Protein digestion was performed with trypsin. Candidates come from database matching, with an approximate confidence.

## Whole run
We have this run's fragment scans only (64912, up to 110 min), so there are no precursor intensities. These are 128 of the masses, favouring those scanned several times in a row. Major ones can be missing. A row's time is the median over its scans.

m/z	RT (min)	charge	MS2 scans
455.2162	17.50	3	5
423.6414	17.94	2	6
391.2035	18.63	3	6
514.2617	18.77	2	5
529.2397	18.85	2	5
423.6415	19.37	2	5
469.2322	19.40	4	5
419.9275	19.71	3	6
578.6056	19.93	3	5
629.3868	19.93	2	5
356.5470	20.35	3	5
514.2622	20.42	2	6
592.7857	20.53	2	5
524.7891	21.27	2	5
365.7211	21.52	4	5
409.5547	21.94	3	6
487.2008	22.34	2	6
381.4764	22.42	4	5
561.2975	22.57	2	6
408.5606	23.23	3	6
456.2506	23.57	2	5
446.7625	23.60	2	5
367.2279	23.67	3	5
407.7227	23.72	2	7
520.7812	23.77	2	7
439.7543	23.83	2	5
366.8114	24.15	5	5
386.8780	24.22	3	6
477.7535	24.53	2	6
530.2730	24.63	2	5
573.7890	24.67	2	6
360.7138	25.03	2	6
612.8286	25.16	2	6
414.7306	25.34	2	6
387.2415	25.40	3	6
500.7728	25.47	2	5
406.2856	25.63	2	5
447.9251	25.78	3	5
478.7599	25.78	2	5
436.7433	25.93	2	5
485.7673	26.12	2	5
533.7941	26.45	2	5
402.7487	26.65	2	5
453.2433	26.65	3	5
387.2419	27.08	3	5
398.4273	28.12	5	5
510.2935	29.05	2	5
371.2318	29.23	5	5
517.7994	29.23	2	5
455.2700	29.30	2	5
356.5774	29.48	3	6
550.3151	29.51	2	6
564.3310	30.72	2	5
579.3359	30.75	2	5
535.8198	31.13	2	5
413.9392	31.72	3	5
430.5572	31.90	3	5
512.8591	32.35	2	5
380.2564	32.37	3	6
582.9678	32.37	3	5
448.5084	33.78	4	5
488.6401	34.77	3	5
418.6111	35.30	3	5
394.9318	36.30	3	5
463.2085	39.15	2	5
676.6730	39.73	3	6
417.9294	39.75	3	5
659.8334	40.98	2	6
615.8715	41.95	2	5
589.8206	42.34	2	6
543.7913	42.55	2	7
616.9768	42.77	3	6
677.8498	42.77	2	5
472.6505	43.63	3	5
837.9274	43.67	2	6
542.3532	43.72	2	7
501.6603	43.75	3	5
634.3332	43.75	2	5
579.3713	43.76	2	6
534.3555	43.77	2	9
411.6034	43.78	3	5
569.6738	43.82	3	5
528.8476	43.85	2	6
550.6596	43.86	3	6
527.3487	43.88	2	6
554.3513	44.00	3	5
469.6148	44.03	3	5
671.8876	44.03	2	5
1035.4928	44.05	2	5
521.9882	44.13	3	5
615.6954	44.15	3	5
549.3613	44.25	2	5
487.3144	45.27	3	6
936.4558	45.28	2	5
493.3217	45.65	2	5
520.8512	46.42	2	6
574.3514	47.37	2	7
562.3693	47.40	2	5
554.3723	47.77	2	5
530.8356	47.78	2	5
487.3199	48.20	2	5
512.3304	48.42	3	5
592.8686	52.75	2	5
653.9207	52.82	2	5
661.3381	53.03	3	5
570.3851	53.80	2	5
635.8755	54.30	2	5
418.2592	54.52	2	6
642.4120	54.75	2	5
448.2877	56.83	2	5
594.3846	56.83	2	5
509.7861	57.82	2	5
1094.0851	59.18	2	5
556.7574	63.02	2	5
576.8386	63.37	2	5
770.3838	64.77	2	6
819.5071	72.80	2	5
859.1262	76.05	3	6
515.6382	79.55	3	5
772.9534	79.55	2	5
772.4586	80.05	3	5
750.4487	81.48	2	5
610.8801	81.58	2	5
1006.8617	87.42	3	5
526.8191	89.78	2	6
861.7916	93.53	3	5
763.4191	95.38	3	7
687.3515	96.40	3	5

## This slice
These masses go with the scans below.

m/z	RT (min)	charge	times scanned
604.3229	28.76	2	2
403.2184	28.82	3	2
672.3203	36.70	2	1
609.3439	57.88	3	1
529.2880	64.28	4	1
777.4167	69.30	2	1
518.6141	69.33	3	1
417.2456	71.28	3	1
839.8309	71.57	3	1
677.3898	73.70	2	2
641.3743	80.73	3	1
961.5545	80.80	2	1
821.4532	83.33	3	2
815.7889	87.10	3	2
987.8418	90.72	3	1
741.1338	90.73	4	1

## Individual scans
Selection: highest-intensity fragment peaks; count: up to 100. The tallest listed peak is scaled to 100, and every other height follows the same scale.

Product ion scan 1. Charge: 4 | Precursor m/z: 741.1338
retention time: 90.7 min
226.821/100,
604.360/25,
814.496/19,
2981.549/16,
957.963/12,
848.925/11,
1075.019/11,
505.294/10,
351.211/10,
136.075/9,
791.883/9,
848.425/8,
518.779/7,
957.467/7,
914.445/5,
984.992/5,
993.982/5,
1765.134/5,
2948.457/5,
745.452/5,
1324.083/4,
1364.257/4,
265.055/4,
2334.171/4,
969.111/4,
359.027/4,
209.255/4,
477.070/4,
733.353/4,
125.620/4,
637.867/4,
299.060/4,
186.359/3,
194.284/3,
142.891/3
Ions assigned: 518.779 is y9 2+, 791.883 is y14 2+, 848.425 is y15 2+ +L, 957.467 is y17 2+ +SM, 505.294 is b2 +[TMTpro]-AE, 604.360 is b3 +V, 814.496 is b5 +PL, 136.075 is Y immonium, 848.925 is y15 2+ isotope, 957.963 is y17 2+ isotope
Proposed peptides:
  [TMTpro]-AEVPLYASMLTQAMDYDRIVAGSR (prob. 0.90)

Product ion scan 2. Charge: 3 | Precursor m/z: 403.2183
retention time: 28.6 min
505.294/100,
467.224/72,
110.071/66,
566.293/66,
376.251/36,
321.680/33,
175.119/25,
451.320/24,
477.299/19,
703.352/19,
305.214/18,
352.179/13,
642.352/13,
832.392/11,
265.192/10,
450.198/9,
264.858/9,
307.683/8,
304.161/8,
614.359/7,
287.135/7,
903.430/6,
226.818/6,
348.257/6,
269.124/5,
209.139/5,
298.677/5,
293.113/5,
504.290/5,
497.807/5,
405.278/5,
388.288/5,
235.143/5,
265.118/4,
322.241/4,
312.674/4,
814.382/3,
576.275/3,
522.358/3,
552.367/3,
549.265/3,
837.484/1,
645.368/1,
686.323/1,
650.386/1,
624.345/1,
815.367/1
Ions assigned: 175.119 is y1 +R, 304.161 is y2 +E, 467.224 is y3 +Y, 566.293 is y4 +V, 703.352 is y5 +H, 352.179 is y5 2+, 832.392 is y6 +E, 376.251 is b1 +[TMTpro]-A, 505.294 is b2 +E, 642.352 is b3 +H, 321.680 is b3 2+, 287.135 is y2-NH3, 450.198 is y3-NH3, 549.265 is y4-NH3, 686.323 is y5-NH3, 814.382 is y6-H2O, 815.367 is y6-NH3, 624.345 is b3-H2O, 312.674 is b3-H2O 2+, 348.257 is a1, 477.299 is a2, 614.359 is a3, 265.118 is int. YE-CO, 293.113 is int. YE, 110.071 is H immonium, 305.214 is whole tag
Proposed peptides:
  [TMTpro]-AEHVYER (prob. 0.99)

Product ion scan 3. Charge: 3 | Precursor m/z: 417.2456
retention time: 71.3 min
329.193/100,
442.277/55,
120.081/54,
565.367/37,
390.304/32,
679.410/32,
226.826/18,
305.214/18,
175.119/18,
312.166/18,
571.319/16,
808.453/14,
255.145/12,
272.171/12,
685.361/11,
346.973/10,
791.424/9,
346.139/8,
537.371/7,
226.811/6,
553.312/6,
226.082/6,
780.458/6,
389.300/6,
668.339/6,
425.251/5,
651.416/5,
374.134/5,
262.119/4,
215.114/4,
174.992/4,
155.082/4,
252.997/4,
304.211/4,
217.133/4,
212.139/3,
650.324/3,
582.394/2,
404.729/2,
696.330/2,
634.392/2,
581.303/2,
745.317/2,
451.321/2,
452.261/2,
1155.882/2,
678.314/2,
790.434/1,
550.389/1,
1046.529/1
Ions assigned: 175.119 is y1 +R, 272.171 is y2 +P, 329.193 is y3 +G, 442.277 is y4 +L, 571.319 is y5 +E, 685.361 is y6 +N, 565.367 is b2 +[TMTpro]-LF, 679.410 is b3 +N, 808.453 is b4 +E, 255.145 is y2-NH3, 312.166 is y3-NH3, 425.251 is y4-NH3, 553.312 is y5-H2O, 668.339 is y6-NH3, 790.434 is b4-H2O, 791.424 is b4-NH3, 390.304 is a1, 537.371 is a2, 651.416 is a3, 780.458 is a4, 155.082 is int. GP, 262.119 is int. FN, 120.081 is F immonium, 305.214 is whole tag
Proposed peptides:
  [TMTpro]-LFNELGPR (prob. 0.99)

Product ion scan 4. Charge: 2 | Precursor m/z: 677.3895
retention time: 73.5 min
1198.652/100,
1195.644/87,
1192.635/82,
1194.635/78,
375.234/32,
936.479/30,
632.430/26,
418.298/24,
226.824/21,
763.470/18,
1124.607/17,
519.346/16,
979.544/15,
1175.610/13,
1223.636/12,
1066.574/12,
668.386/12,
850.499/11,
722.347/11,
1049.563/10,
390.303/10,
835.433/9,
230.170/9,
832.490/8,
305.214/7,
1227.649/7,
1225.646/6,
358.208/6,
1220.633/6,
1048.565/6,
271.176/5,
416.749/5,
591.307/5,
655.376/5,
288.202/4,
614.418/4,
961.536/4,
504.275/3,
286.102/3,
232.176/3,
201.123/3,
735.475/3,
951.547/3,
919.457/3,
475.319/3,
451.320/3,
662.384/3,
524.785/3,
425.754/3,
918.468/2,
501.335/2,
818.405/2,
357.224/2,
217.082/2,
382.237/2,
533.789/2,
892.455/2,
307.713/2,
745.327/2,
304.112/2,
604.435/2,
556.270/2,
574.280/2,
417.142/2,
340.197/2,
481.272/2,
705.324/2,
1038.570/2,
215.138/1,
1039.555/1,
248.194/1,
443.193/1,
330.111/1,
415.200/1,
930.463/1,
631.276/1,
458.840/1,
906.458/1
Ions assigned: 288.202 is y2 +LR, 375.234 is y3 +S, 504.275 is y4 +E, 591.307 is y5 +S, 722.347 is y6 +M, 835.433 is y7 +L, 936.479 is y8 +T, 418.298 is b1 +[TMTpro]-L, 519.346 is b2 +T, 632.430 is b3 +L, 763.470 is b4 +M, 850.499 is b5 +S, 979.544 is b6 +E, 1066.574 is b7 +S, 271.176 is y2-NH3, 357.224 is y3-H2O, 358.208 is y3-NH3, 574.280 is y5-NH3, 705.324 is y6-NH3, 818.405 is y7-NH3, 918.468 is y8-H2O, 919.457 is y8-NH3, 501.335 is b2-H2O, 614.418 is b3-H2O, 832.490 is b5-H2O, 961.536 is b6-H2O, 1048.565 is b7-H2O, 390.303 is a1, 604.435 is a3, 735.475 is a4, 951.547 is a6, 668.386 is precursor-H2O 2+, 286.102 is int. SES-H2O, 304.112 is int. SES, 305.214 is whole tag
Proposed peptides:
  [TMTpro]-LTLMSESLR (prob. 0.99)

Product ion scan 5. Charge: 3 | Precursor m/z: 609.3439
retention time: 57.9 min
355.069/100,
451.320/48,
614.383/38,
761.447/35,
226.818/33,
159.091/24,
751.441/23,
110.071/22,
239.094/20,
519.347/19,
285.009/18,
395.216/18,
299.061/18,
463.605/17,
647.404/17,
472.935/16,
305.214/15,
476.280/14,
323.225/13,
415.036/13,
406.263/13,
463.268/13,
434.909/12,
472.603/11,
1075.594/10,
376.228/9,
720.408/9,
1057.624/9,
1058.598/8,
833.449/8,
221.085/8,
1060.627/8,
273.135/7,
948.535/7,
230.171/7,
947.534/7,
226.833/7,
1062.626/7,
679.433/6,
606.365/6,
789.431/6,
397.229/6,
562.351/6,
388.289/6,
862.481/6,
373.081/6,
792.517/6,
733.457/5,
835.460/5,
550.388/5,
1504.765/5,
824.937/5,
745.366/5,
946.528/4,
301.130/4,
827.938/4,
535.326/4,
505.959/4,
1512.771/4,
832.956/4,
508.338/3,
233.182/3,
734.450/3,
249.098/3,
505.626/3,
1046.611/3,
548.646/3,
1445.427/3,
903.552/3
Ions assigned: 451.320 is y1 +K[TMTpro], 614.383 is y2 +Y, 751.441 is y3 +H, 376.228 is y3 2+, 406.263 is b1 +[TMTpro]-T, 519.347 is b2 +L, 647.404 is b3 +Q, 761.447 is b4 +N, 947.534 is b5 +W, 1075.594 is b6 +Q, 862.481 is y4-NH3, 733.457 is a4, 110.071 is H immonium, 159.091 is W immonium, 305.214 is whole tag, 948.535 is b5 isotope
Proposed peptides:
  [TMTpro]-TLQNWQHYK[TMTpro] (prob. 0.99)

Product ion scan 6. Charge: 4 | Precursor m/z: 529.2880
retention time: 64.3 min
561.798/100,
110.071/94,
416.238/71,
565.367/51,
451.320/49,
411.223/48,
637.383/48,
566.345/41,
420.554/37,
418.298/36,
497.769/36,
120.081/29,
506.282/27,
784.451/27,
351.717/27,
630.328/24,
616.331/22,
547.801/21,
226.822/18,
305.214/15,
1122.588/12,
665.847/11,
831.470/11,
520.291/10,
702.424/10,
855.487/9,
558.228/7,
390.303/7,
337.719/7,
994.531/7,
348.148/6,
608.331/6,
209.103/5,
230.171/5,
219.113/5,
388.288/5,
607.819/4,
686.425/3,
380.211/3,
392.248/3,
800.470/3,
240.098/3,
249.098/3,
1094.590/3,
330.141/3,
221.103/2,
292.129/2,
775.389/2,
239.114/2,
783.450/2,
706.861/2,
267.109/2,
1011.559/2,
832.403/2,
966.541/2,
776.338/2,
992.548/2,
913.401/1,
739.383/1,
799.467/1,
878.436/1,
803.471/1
Ions assigned: 451.320 is y1 +K[TMTpro], 566.345 is y2 +D, 637.383 is y3 +A, 784.451 is y4 +F, 855.487 is y5 +A, 992.548 is y6 +H, 706.861 is y9 2+ +EYQ, 775.389 is y10 2+ +H, 418.298 is b1 +[TMTpro]-L, 565.367 is b2 +F, 702.424 is b3 +H, 351.717 is b3 2+, 831.470 is b4 +E, 416.238 is b4 2+, 994.531 is b5 +Y, 497.769 is b5 2+, 1122.588 is b6 +Q, 561.798 is b6 2+, 630.328 is b7 2+ +H, 420.554 is b7 3+, 665.847 is b8 2+ +A, 739.383 is b9 2+ +F, 390.303 is a1, 803.471 is a4, 966.541 is a5, 1094.590 is a6, 209.103 is int. HA, 219.113 is int. AF, 239.114 is int. HE-CO, 249.098 is int. HE-H2O, 267.109 is int. HE, 292.129 is int. YQ, 558.228 is int. HEYQ, 110.071 is H immonium, 120.081 is F immonium, 305.214 is whole tag
Proposed peptides:
  [TMTpro]-LFHEYQHAFADK[TMTpro] (prob. 0.99)

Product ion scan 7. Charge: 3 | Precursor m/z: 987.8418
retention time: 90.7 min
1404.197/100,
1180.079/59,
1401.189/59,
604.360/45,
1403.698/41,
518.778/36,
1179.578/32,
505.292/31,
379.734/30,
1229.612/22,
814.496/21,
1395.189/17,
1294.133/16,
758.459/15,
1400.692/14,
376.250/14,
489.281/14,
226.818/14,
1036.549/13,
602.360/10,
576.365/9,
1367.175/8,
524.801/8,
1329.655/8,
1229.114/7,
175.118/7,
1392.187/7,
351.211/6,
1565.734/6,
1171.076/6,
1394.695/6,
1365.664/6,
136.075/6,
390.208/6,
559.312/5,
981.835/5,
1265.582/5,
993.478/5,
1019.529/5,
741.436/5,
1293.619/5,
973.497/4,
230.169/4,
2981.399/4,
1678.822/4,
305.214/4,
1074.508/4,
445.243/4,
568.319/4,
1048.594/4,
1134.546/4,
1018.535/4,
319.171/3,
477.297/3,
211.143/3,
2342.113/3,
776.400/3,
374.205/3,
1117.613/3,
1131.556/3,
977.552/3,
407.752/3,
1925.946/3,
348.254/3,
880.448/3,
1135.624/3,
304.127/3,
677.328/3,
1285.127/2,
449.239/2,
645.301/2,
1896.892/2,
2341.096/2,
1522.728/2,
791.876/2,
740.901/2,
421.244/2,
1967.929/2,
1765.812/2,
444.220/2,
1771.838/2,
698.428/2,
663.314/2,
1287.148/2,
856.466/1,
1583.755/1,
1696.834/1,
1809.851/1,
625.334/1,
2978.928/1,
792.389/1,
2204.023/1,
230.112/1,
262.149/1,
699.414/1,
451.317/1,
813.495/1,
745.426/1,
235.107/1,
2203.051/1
The same neutral mass as scan 1, in a different charge state and at about the same time. The peaks in common include scan 1's b2, b3, b5, y9 2+ and y14 2+.
Ions assigned: 175.118 is y1 +R, 262.149 is y2 +S, 319.171 is y3 +G, 390.208 is y4 +A, 489.281 is y5 +V, 602.360 is y6 +I, 758.459 is y7 +R, 379.734 is y7 2+, 1036.549 is y9 +YD, 518.778 is y9 2+, 677.328 is y12 2+ +AMD, 791.876 is y14 2+ +TQ, 1074.508 is y19 2+, 1179.578 is y21 2+ +PL, 1229.114 is y22 2+ +V, 376.250 is b1 +[TMTpro]-A, 505.292 is b2 +E, 604.360 is b3 +V, 814.496 is b5 +PL, 977.552 is b6 +Y, 1048.594 is b7 +A, 1135.624 is b8 +S, 1925.946 is b15, 741.436 is y7-NH3, 856.466 is y8-NH3, 1018.535 is y9-H2O, 1019.529 is y9-NH3, 1134.546 is y10-NH3, 1265.582 is y11-NH3, 1565.734 is y14-NH3, 1678.822 is y15-NH3, 1809.851 is y16-NH3, 1896.892 is y17-NH3, 1967.929 is y18-NH3, 1285.127 is y23-NH3 2+, 1117.613 is b8-H2O, 348.254 is a1, 477.297 is a2, 576.365 is a3, 981.835 is precursor-H2O 3+, 211.143 is int. PL, 230.112 is int. TQ, 235.107 is int. YA, 374.205 is int. PLY, 445.243 is int. PLYA, 663.314 is int. PLYASM, 136.075 is Y immonium, 305.214 is whole tag, 1180.079 is y21 2+ isotope
Proposed peptides:
  [TMTpro]-AEVPLYASMLTQAMDYDRIVAGSR (prob. 0.99)

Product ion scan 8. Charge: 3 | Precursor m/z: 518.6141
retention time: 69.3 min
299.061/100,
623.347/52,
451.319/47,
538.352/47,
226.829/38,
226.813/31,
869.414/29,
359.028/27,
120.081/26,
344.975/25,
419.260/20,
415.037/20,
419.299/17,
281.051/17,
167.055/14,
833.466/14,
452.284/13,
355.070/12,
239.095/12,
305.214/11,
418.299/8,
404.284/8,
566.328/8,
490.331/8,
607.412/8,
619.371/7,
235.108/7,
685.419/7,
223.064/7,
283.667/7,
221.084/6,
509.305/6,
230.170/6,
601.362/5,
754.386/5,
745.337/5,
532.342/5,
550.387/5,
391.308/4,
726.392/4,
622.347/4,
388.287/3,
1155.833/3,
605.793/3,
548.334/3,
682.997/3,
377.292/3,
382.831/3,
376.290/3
Ions assigned: 451.319 is y1 +K[TMTpro], 538.352 is y2 +S, 685.419 is y3 +F, 452.284 is b1 +[TMTpro]-F, 509.305 is b2 +G, 566.328 is b3 +G, 623.347 is b4 +G, 754.386 is b5 +M, 869.414 is b6 +D, 726.392 is a5, 120.081 is F immonium, 305.214 is whole tag
Proposed peptides:
  [TMTpro]-FGGGMDFSK[TMTpro] (prob. 0.99)

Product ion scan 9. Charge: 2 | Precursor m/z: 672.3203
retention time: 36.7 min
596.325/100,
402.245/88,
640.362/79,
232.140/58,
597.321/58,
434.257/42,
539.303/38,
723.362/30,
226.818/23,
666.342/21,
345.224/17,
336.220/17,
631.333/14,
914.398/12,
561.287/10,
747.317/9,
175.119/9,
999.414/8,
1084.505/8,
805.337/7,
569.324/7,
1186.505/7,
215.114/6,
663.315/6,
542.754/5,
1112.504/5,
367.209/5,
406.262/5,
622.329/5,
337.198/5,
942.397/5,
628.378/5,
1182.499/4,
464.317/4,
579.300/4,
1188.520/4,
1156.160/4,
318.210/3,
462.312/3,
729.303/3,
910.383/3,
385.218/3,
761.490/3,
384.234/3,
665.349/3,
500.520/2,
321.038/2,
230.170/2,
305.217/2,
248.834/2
Ions assigned: 175.119 is y1 +R, 232.140 is y2 +G, 345.224 is y3 +I, 402.245 is y4 +G, 539.303 is y5 +H, 596.325 is y6 +G, 747.317 is y7 +C[Trioxidation], 910.383 is y8 +Y, 434.257 is b1 +[TMTpro]-E, 597.321 is b2 +Y, 805.337 is b4 +C[Trioxidation]G, 942.397 is b5 +H, 999.414 is b6 +G, 1112.504 is b7 +I, 215.114 is y2-NH3, 384.234 is y4-H2O, 385.218 is y4-NH3, 406.262 is a1, 569.324 is a2, 914.398 is a5, 1084.505 is a7, 663.315 is precursor-H2O 2+
Proposed peptides:
  [TMTpro]-EYC[Trioxidation]GHGIGR (prob. 0.90)

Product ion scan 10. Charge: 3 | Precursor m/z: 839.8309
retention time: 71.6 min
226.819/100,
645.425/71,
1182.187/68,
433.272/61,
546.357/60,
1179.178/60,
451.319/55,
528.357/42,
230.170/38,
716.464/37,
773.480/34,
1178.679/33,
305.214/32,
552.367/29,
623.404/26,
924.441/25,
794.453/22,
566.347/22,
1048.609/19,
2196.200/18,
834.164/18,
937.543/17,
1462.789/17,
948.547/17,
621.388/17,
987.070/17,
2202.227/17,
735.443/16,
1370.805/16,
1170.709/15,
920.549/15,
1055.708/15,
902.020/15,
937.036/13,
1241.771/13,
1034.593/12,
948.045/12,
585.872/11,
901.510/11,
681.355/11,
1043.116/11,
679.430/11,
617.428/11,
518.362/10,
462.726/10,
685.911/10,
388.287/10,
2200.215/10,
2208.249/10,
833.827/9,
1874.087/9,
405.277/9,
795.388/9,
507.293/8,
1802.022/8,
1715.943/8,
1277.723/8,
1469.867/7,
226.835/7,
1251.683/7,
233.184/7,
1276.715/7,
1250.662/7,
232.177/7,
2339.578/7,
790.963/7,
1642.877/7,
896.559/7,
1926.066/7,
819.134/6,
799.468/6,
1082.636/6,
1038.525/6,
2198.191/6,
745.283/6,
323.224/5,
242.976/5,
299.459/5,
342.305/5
Ions assigned: 451.319 is y1 +K[TMTpro], 552.367 is y2 +T, 623.404 is y3 +A, 1055.708 is y4 +K[TMTpro], 528.357 is y4 2+, 585.872 is y5 2+ +D, 1241.771 is y6 +A, 621.388 is y6 2+, 1370.805 is y7 +E, 685.911 is y7 2+, 1469.867 is y8 +V, 735.443 is y8 2+, 799.468 is y9 2+ +Q, 1802.022 is y11 +GF, 901.510 is y11 2+, 937.036 is y12 2+ +A, 1043.116 is y14 2+ +LV, 433.272 is b1 +[TMTpro]-Q, 546.357 is b2 +L, 645.425 is b3 +V, 716.464 is b4 +A, 773.480 is b5 +G, 920.549 is b6 +F, 1048.609 is b7 +Q, 1276.715 is b9 +VE, 1462.789 is b11 +AD, 948.045 is b12 2+ +K[TMTpro], 790.963 is y9-NH3 2+, 1034.593 is y14-NH3 2+, 405.277 is a1, 518.362 is a2, 617.428 is a3, 833.827 is precursor-H2O 3+, 834.164 is precursor-NH3 3+, 305.214 is whole tag, 937.543 is y12 2+ isotope, 948.547 is b12 2+ isotope, 1277.723 is b9 isotope
Proposed peptides:
  [TMTpro]-QLVAGFQVEADK[TMTpro]ATK[TMTpro] (prob. 0.99)
Likely also present: [TMTpro]-MASSNEIEIGDDGVDLDK[TMTpro], charge 3, m/z 839.43; its peaks: 507.293 is b2, 566.347 is y2, 679.430 is y3, 681.355 is b4, 794.453 is y4, 924.441 is b6

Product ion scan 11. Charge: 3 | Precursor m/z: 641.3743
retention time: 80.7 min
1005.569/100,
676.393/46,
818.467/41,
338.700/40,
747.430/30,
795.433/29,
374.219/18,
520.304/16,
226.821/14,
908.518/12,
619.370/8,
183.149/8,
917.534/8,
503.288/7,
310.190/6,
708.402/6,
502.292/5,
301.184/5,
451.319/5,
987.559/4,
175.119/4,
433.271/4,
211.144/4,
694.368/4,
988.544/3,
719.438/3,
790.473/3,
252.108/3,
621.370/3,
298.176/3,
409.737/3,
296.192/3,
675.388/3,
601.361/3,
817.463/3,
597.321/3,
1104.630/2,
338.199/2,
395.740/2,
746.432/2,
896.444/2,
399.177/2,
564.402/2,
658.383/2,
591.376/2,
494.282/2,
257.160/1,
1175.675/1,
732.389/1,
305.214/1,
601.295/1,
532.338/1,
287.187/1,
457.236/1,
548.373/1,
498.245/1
Ions assigned: 175.119 is y1 +R, 621.370 is y5, 708.402 is y6 +S, 795.433 is y7 +S, 908.518 is y8 +L, 1005.569 is y9 +P, 503.288 is y9 2+, 1104.630 is y10 +V, 1175.675 is y11 +A, 433.271 is b2 +[TMTpro]-GA, 520.304 is b3 +S, 619.370 is b4 +V, 676.393 is b5 +G, 747.430 is b6 +A, 818.467 is b7 +A, 917.534 is b8 +V, 257.160 is y2-NH3, 987.559 is y9-H2O, 988.544 is y9-NH3, 494.282 is y9-H2O 2+, 502.292 is b3-H2O, 601.361 is b4-H2O, 658.383 is b5-H2O, 591.376 is a4, 719.438 is a6, 790.473 is a7, 183.149 is int. PL-CO, 211.144 is int. PL, 298.176 is int. PLS, 305.214 is whole tag
Proposed peptides:
  [TMTpro]-GASVGAAVPLSSSFLVR (prob. 0.99)

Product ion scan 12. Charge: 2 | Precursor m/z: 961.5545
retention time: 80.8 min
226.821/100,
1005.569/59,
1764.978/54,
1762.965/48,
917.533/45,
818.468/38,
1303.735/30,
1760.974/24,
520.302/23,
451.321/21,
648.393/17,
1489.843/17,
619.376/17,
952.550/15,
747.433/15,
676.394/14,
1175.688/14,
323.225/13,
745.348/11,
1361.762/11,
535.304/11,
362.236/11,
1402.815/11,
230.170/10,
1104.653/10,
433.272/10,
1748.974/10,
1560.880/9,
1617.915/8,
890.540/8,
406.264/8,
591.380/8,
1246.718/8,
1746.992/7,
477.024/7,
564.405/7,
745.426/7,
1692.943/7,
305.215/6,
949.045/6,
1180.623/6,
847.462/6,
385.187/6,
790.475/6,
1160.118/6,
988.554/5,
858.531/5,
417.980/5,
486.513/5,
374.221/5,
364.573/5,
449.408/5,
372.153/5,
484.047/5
Same neutral mass as scan 11, at another charge and at about the same time. Recurring here: that scan's b4, b5, b6, b7, b8, y9, y10 and y11.
Ions assigned: 1005.569 is y9, 1104.653 is y10 +V, 1175.688 is y11 +A, 1246.718 is y12 +A, 1303.735 is y13 +G, 1402.815 is y14 +V, 1489.843 is y15 +S, 745.426 is y15 2+, 1560.880 is y16 +A, 362.236 is b1 +[TMTpro]-G, 433.272 is b2 +A, 520.302 is b3 +S, 619.376 is b4 +V, 676.394 is b5 +G, 747.433 is b6 +A, 818.468 is b7 +A, 917.533 is b8 +V, 988.554 is y9-NH3, 591.380 is a4, 790.475 is a7, 952.550 is precursor-H2O 2+, 305.215 is whole tag
Proposed peptides:
  [TMTpro]-GASVGAAVPLSSSFLVR (prob. 0.99)

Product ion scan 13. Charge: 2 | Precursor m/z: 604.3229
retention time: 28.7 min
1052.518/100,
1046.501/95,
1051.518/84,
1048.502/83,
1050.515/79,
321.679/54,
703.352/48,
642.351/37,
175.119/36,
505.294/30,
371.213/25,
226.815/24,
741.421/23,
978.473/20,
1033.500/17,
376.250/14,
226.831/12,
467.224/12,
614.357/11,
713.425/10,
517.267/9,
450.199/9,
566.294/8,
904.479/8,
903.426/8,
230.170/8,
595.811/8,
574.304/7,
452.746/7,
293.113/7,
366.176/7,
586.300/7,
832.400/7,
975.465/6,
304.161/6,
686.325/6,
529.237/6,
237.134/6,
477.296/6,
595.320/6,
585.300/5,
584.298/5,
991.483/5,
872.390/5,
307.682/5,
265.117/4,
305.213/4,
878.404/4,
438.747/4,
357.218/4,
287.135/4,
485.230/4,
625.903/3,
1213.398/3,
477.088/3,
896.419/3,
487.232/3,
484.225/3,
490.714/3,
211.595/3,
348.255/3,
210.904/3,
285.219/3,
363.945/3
Same neutral mass as scan 2, at another charge and at about the same time. The peaks in common include that scan's b2, b3, y1, y2, y3, y4, y5 and y6.
Ions assigned: 175.119 is y1 +R, 304.161 is y2 +E, 467.224 is y3 +Y, 566.294 is y4 +V, 703.352 is y5 +H, 832.400 is y6 +E, 376.250 is b1 +[TMTpro]-A, 505.294 is b2 +E, 642.351 is b3 +H, 741.421 is b4 +V, 371.213 is b4 2+, 904.479 is b5 +Y, 452.746 is b5 2+, 517.267 is b6 2+ +E, 287.135 is y2-NH3, 450.199 is y3-NH3, 686.325 is y5-NH3, 348.255 is a1, 477.296 is a2, 614.357 is a3, 713.425 is a4, 595.320 is precursor-H2O 2+, 595.811 is precursor-NH3 2+, 366.176 is int. EHV, 529.237 is int. EHVY, 305.213 is whole tag
Proposed peptides:
  [TMTpro]-AEHVYER (prob. 0.99)

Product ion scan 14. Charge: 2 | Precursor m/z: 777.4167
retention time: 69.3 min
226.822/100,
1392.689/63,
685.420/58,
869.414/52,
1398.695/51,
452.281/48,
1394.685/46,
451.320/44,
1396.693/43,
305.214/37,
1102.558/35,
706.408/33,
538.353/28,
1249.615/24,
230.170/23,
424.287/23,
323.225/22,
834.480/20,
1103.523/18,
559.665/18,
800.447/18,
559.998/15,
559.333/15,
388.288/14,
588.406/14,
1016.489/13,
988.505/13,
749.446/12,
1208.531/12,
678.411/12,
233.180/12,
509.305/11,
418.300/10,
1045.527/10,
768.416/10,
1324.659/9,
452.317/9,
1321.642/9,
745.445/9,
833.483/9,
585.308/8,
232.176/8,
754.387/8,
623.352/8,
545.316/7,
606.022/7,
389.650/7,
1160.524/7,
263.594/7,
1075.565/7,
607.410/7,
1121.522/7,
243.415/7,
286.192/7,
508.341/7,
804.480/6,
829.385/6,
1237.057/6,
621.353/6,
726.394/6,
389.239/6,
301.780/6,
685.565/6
Same neutral mass as scan 8, in a different charge state and at about the same time. Recurring here: scan 8's b1, b2, b4, b5, b6, y1, y2 and y3.
Ions assigned: 451.320 is y1 +K[TMTpro], 538.353 is y2 +S, 685.420 is y3 +F, 800.447 is y4 +D, 988.505 is y6 +GM, 1045.527 is y7 +G, 1102.558 is y8 +G, 452.281 is b1 +[TMTpro]-F, 509.305 is b2 +G, 623.352 is b4 +GG, 754.387 is b5 +M, 869.414 is b6 +D, 1016.489 is b7 +F, 1103.523 is b8 +S, 424.287 is a1, 726.394 is a5, 768.416 is precursor-H2O 2+, 305.214 is whole tag
Proposed peptides:
  [TMTpro]-FGGGMDFSK[TMTpro] (prob. 0.99)

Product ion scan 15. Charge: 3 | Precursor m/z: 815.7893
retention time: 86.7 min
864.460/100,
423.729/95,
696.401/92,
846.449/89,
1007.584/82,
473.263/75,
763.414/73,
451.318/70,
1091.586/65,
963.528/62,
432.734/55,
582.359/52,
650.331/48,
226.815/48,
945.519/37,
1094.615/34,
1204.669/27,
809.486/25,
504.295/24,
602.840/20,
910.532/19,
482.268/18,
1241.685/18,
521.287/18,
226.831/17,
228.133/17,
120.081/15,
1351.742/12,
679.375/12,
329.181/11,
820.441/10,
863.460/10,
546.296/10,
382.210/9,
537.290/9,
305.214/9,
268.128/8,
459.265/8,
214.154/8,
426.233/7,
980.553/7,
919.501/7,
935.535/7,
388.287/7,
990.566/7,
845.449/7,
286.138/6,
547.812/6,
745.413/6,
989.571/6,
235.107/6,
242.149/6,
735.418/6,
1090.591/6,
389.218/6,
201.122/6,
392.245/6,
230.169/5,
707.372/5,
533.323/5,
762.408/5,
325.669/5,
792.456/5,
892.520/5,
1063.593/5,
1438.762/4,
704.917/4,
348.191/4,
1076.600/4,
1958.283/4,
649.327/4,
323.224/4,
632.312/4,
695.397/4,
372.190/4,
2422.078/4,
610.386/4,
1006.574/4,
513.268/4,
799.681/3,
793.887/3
Ions assigned: 451.318 is y1 +K[TMTpro], 582.359 is y2 +M, 696.401 is y3 +N, 809.486 is y4 +I, 910.532 is y5 +T, 1007.584 is y6 +P, 504.295 is y6 2+, 1094.615 is y7 +S, 547.812 is y7 2+, 1241.685 is y8 +F, 392.245 is b1 +[TMTpro]-S, 521.287 is b2 +E, 650.331 is b3 +E, 763.414 is b4 +L, 864.460 is b5 +T, 963.528 is b6 +V, 1091.586 is b7 +Q, 1204.669 is b8 +L, 1351.742 is b9 +F, 1438.762 is b10 +S, 679.375 is y3-NH3, 792.456 is y4-NH3, 892.520 is y5-H2O, 989.571 is y6-H2O, 990.566 is y6-NH3, 1076.600 is y7-H2O, 632.312 is b3-H2O, 846.449 is b5-H2O, 945.519 is b6-H2O, 735.418 is a4, 935.535 is a6, 1063.593 is a7, 201.122 is int. TV, 214.154 is int. QL-CO, 228.133 is int. VQ, 235.107 is int. FS, 242.149 is int. QL, 268.128 is int. SPT-H2O, 286.138 is int. SPT, 329.181 is int. TVQ, 348.191 is int. LFS, 389.218 is int. QLF, 426.233 is int. PTIN, 120.081 is F immonium, 305.214 is whole tag
Proposed peptides:
  [TMTpro]-SEELTVQLFSPTINMK[TMTpro] (prob. 0.99)

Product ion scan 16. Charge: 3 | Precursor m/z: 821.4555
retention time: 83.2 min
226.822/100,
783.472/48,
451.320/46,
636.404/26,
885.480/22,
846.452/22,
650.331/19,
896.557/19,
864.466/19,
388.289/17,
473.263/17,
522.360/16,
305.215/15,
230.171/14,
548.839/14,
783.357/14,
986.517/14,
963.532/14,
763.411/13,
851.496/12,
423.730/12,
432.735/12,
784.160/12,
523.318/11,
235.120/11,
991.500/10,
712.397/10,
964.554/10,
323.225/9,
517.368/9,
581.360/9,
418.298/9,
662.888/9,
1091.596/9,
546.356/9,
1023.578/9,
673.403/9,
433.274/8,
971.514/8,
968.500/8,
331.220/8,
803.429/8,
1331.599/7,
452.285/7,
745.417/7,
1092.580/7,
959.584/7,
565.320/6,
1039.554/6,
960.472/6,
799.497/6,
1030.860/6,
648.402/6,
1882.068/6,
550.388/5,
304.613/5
Ions assigned: 451.320 is y1 +K[TMTpro], 712.397 is y3 +NM[Oxidation], 1023.578 is y6 +PTI, 650.331 is b3 +[TMTpro]-SEE, 763.411 is b4 +L, 864.466 is b5 +T, 963.532 is b6 +V, 1091.596 is b7 +Q, 648.402 is y3-CH4SO, 959.584 is y6-CH4SO, 846.452 is b5-H2O, 305.215 is whole tag
Proposed peptides:
  [TMTpro]-SEELTVQLFSPTINM[Oxidation]K[TMTpro] selected as M+1 (prob. 0.99)

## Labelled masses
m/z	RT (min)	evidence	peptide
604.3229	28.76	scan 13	[TMTpro]-AEHVYER
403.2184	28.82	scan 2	[TMTpro]-AEHVYER
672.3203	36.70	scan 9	[TMTpro]-EYC[Trioxidation]GHGIGR
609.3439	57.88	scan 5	[TMTpro]-TLQNWQHYK[TMTpro]
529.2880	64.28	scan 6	[TMTpro]-LFHEYQHAFADK[TMTpro]
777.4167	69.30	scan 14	[TMTpro]-FGGGMDFSK[TMTpro]
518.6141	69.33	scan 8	[TMTpro]-FGGGMDFSK[TMTpro]
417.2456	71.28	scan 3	[TMTpro]-LFNELGPR
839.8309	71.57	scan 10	[TMTpro]-QLVAGFQVEADK[TMTpro]ATK[TMTpro]
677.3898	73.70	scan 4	[TMTpro]-LTLMSESLR
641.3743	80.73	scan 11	[TMTpro]-GASVGAAVPLSSSFLVR
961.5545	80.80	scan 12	[TMTpro]-GASVGAAVPLSSSFLVR
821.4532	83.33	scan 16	[TMTpro]-SEELTVQLFSPTINM[Oxidation]K[TMTpro] selected as M+1
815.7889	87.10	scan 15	[TMTpro]-SEELTVQLFSPTINMK[TMTpro]
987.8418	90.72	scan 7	[TMTpro]-AEVPLYASMLTQAMDYDRIVAGSR
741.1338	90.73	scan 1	[TMTpro]-AEVPLYASMLTQAMDYDRIVAGSR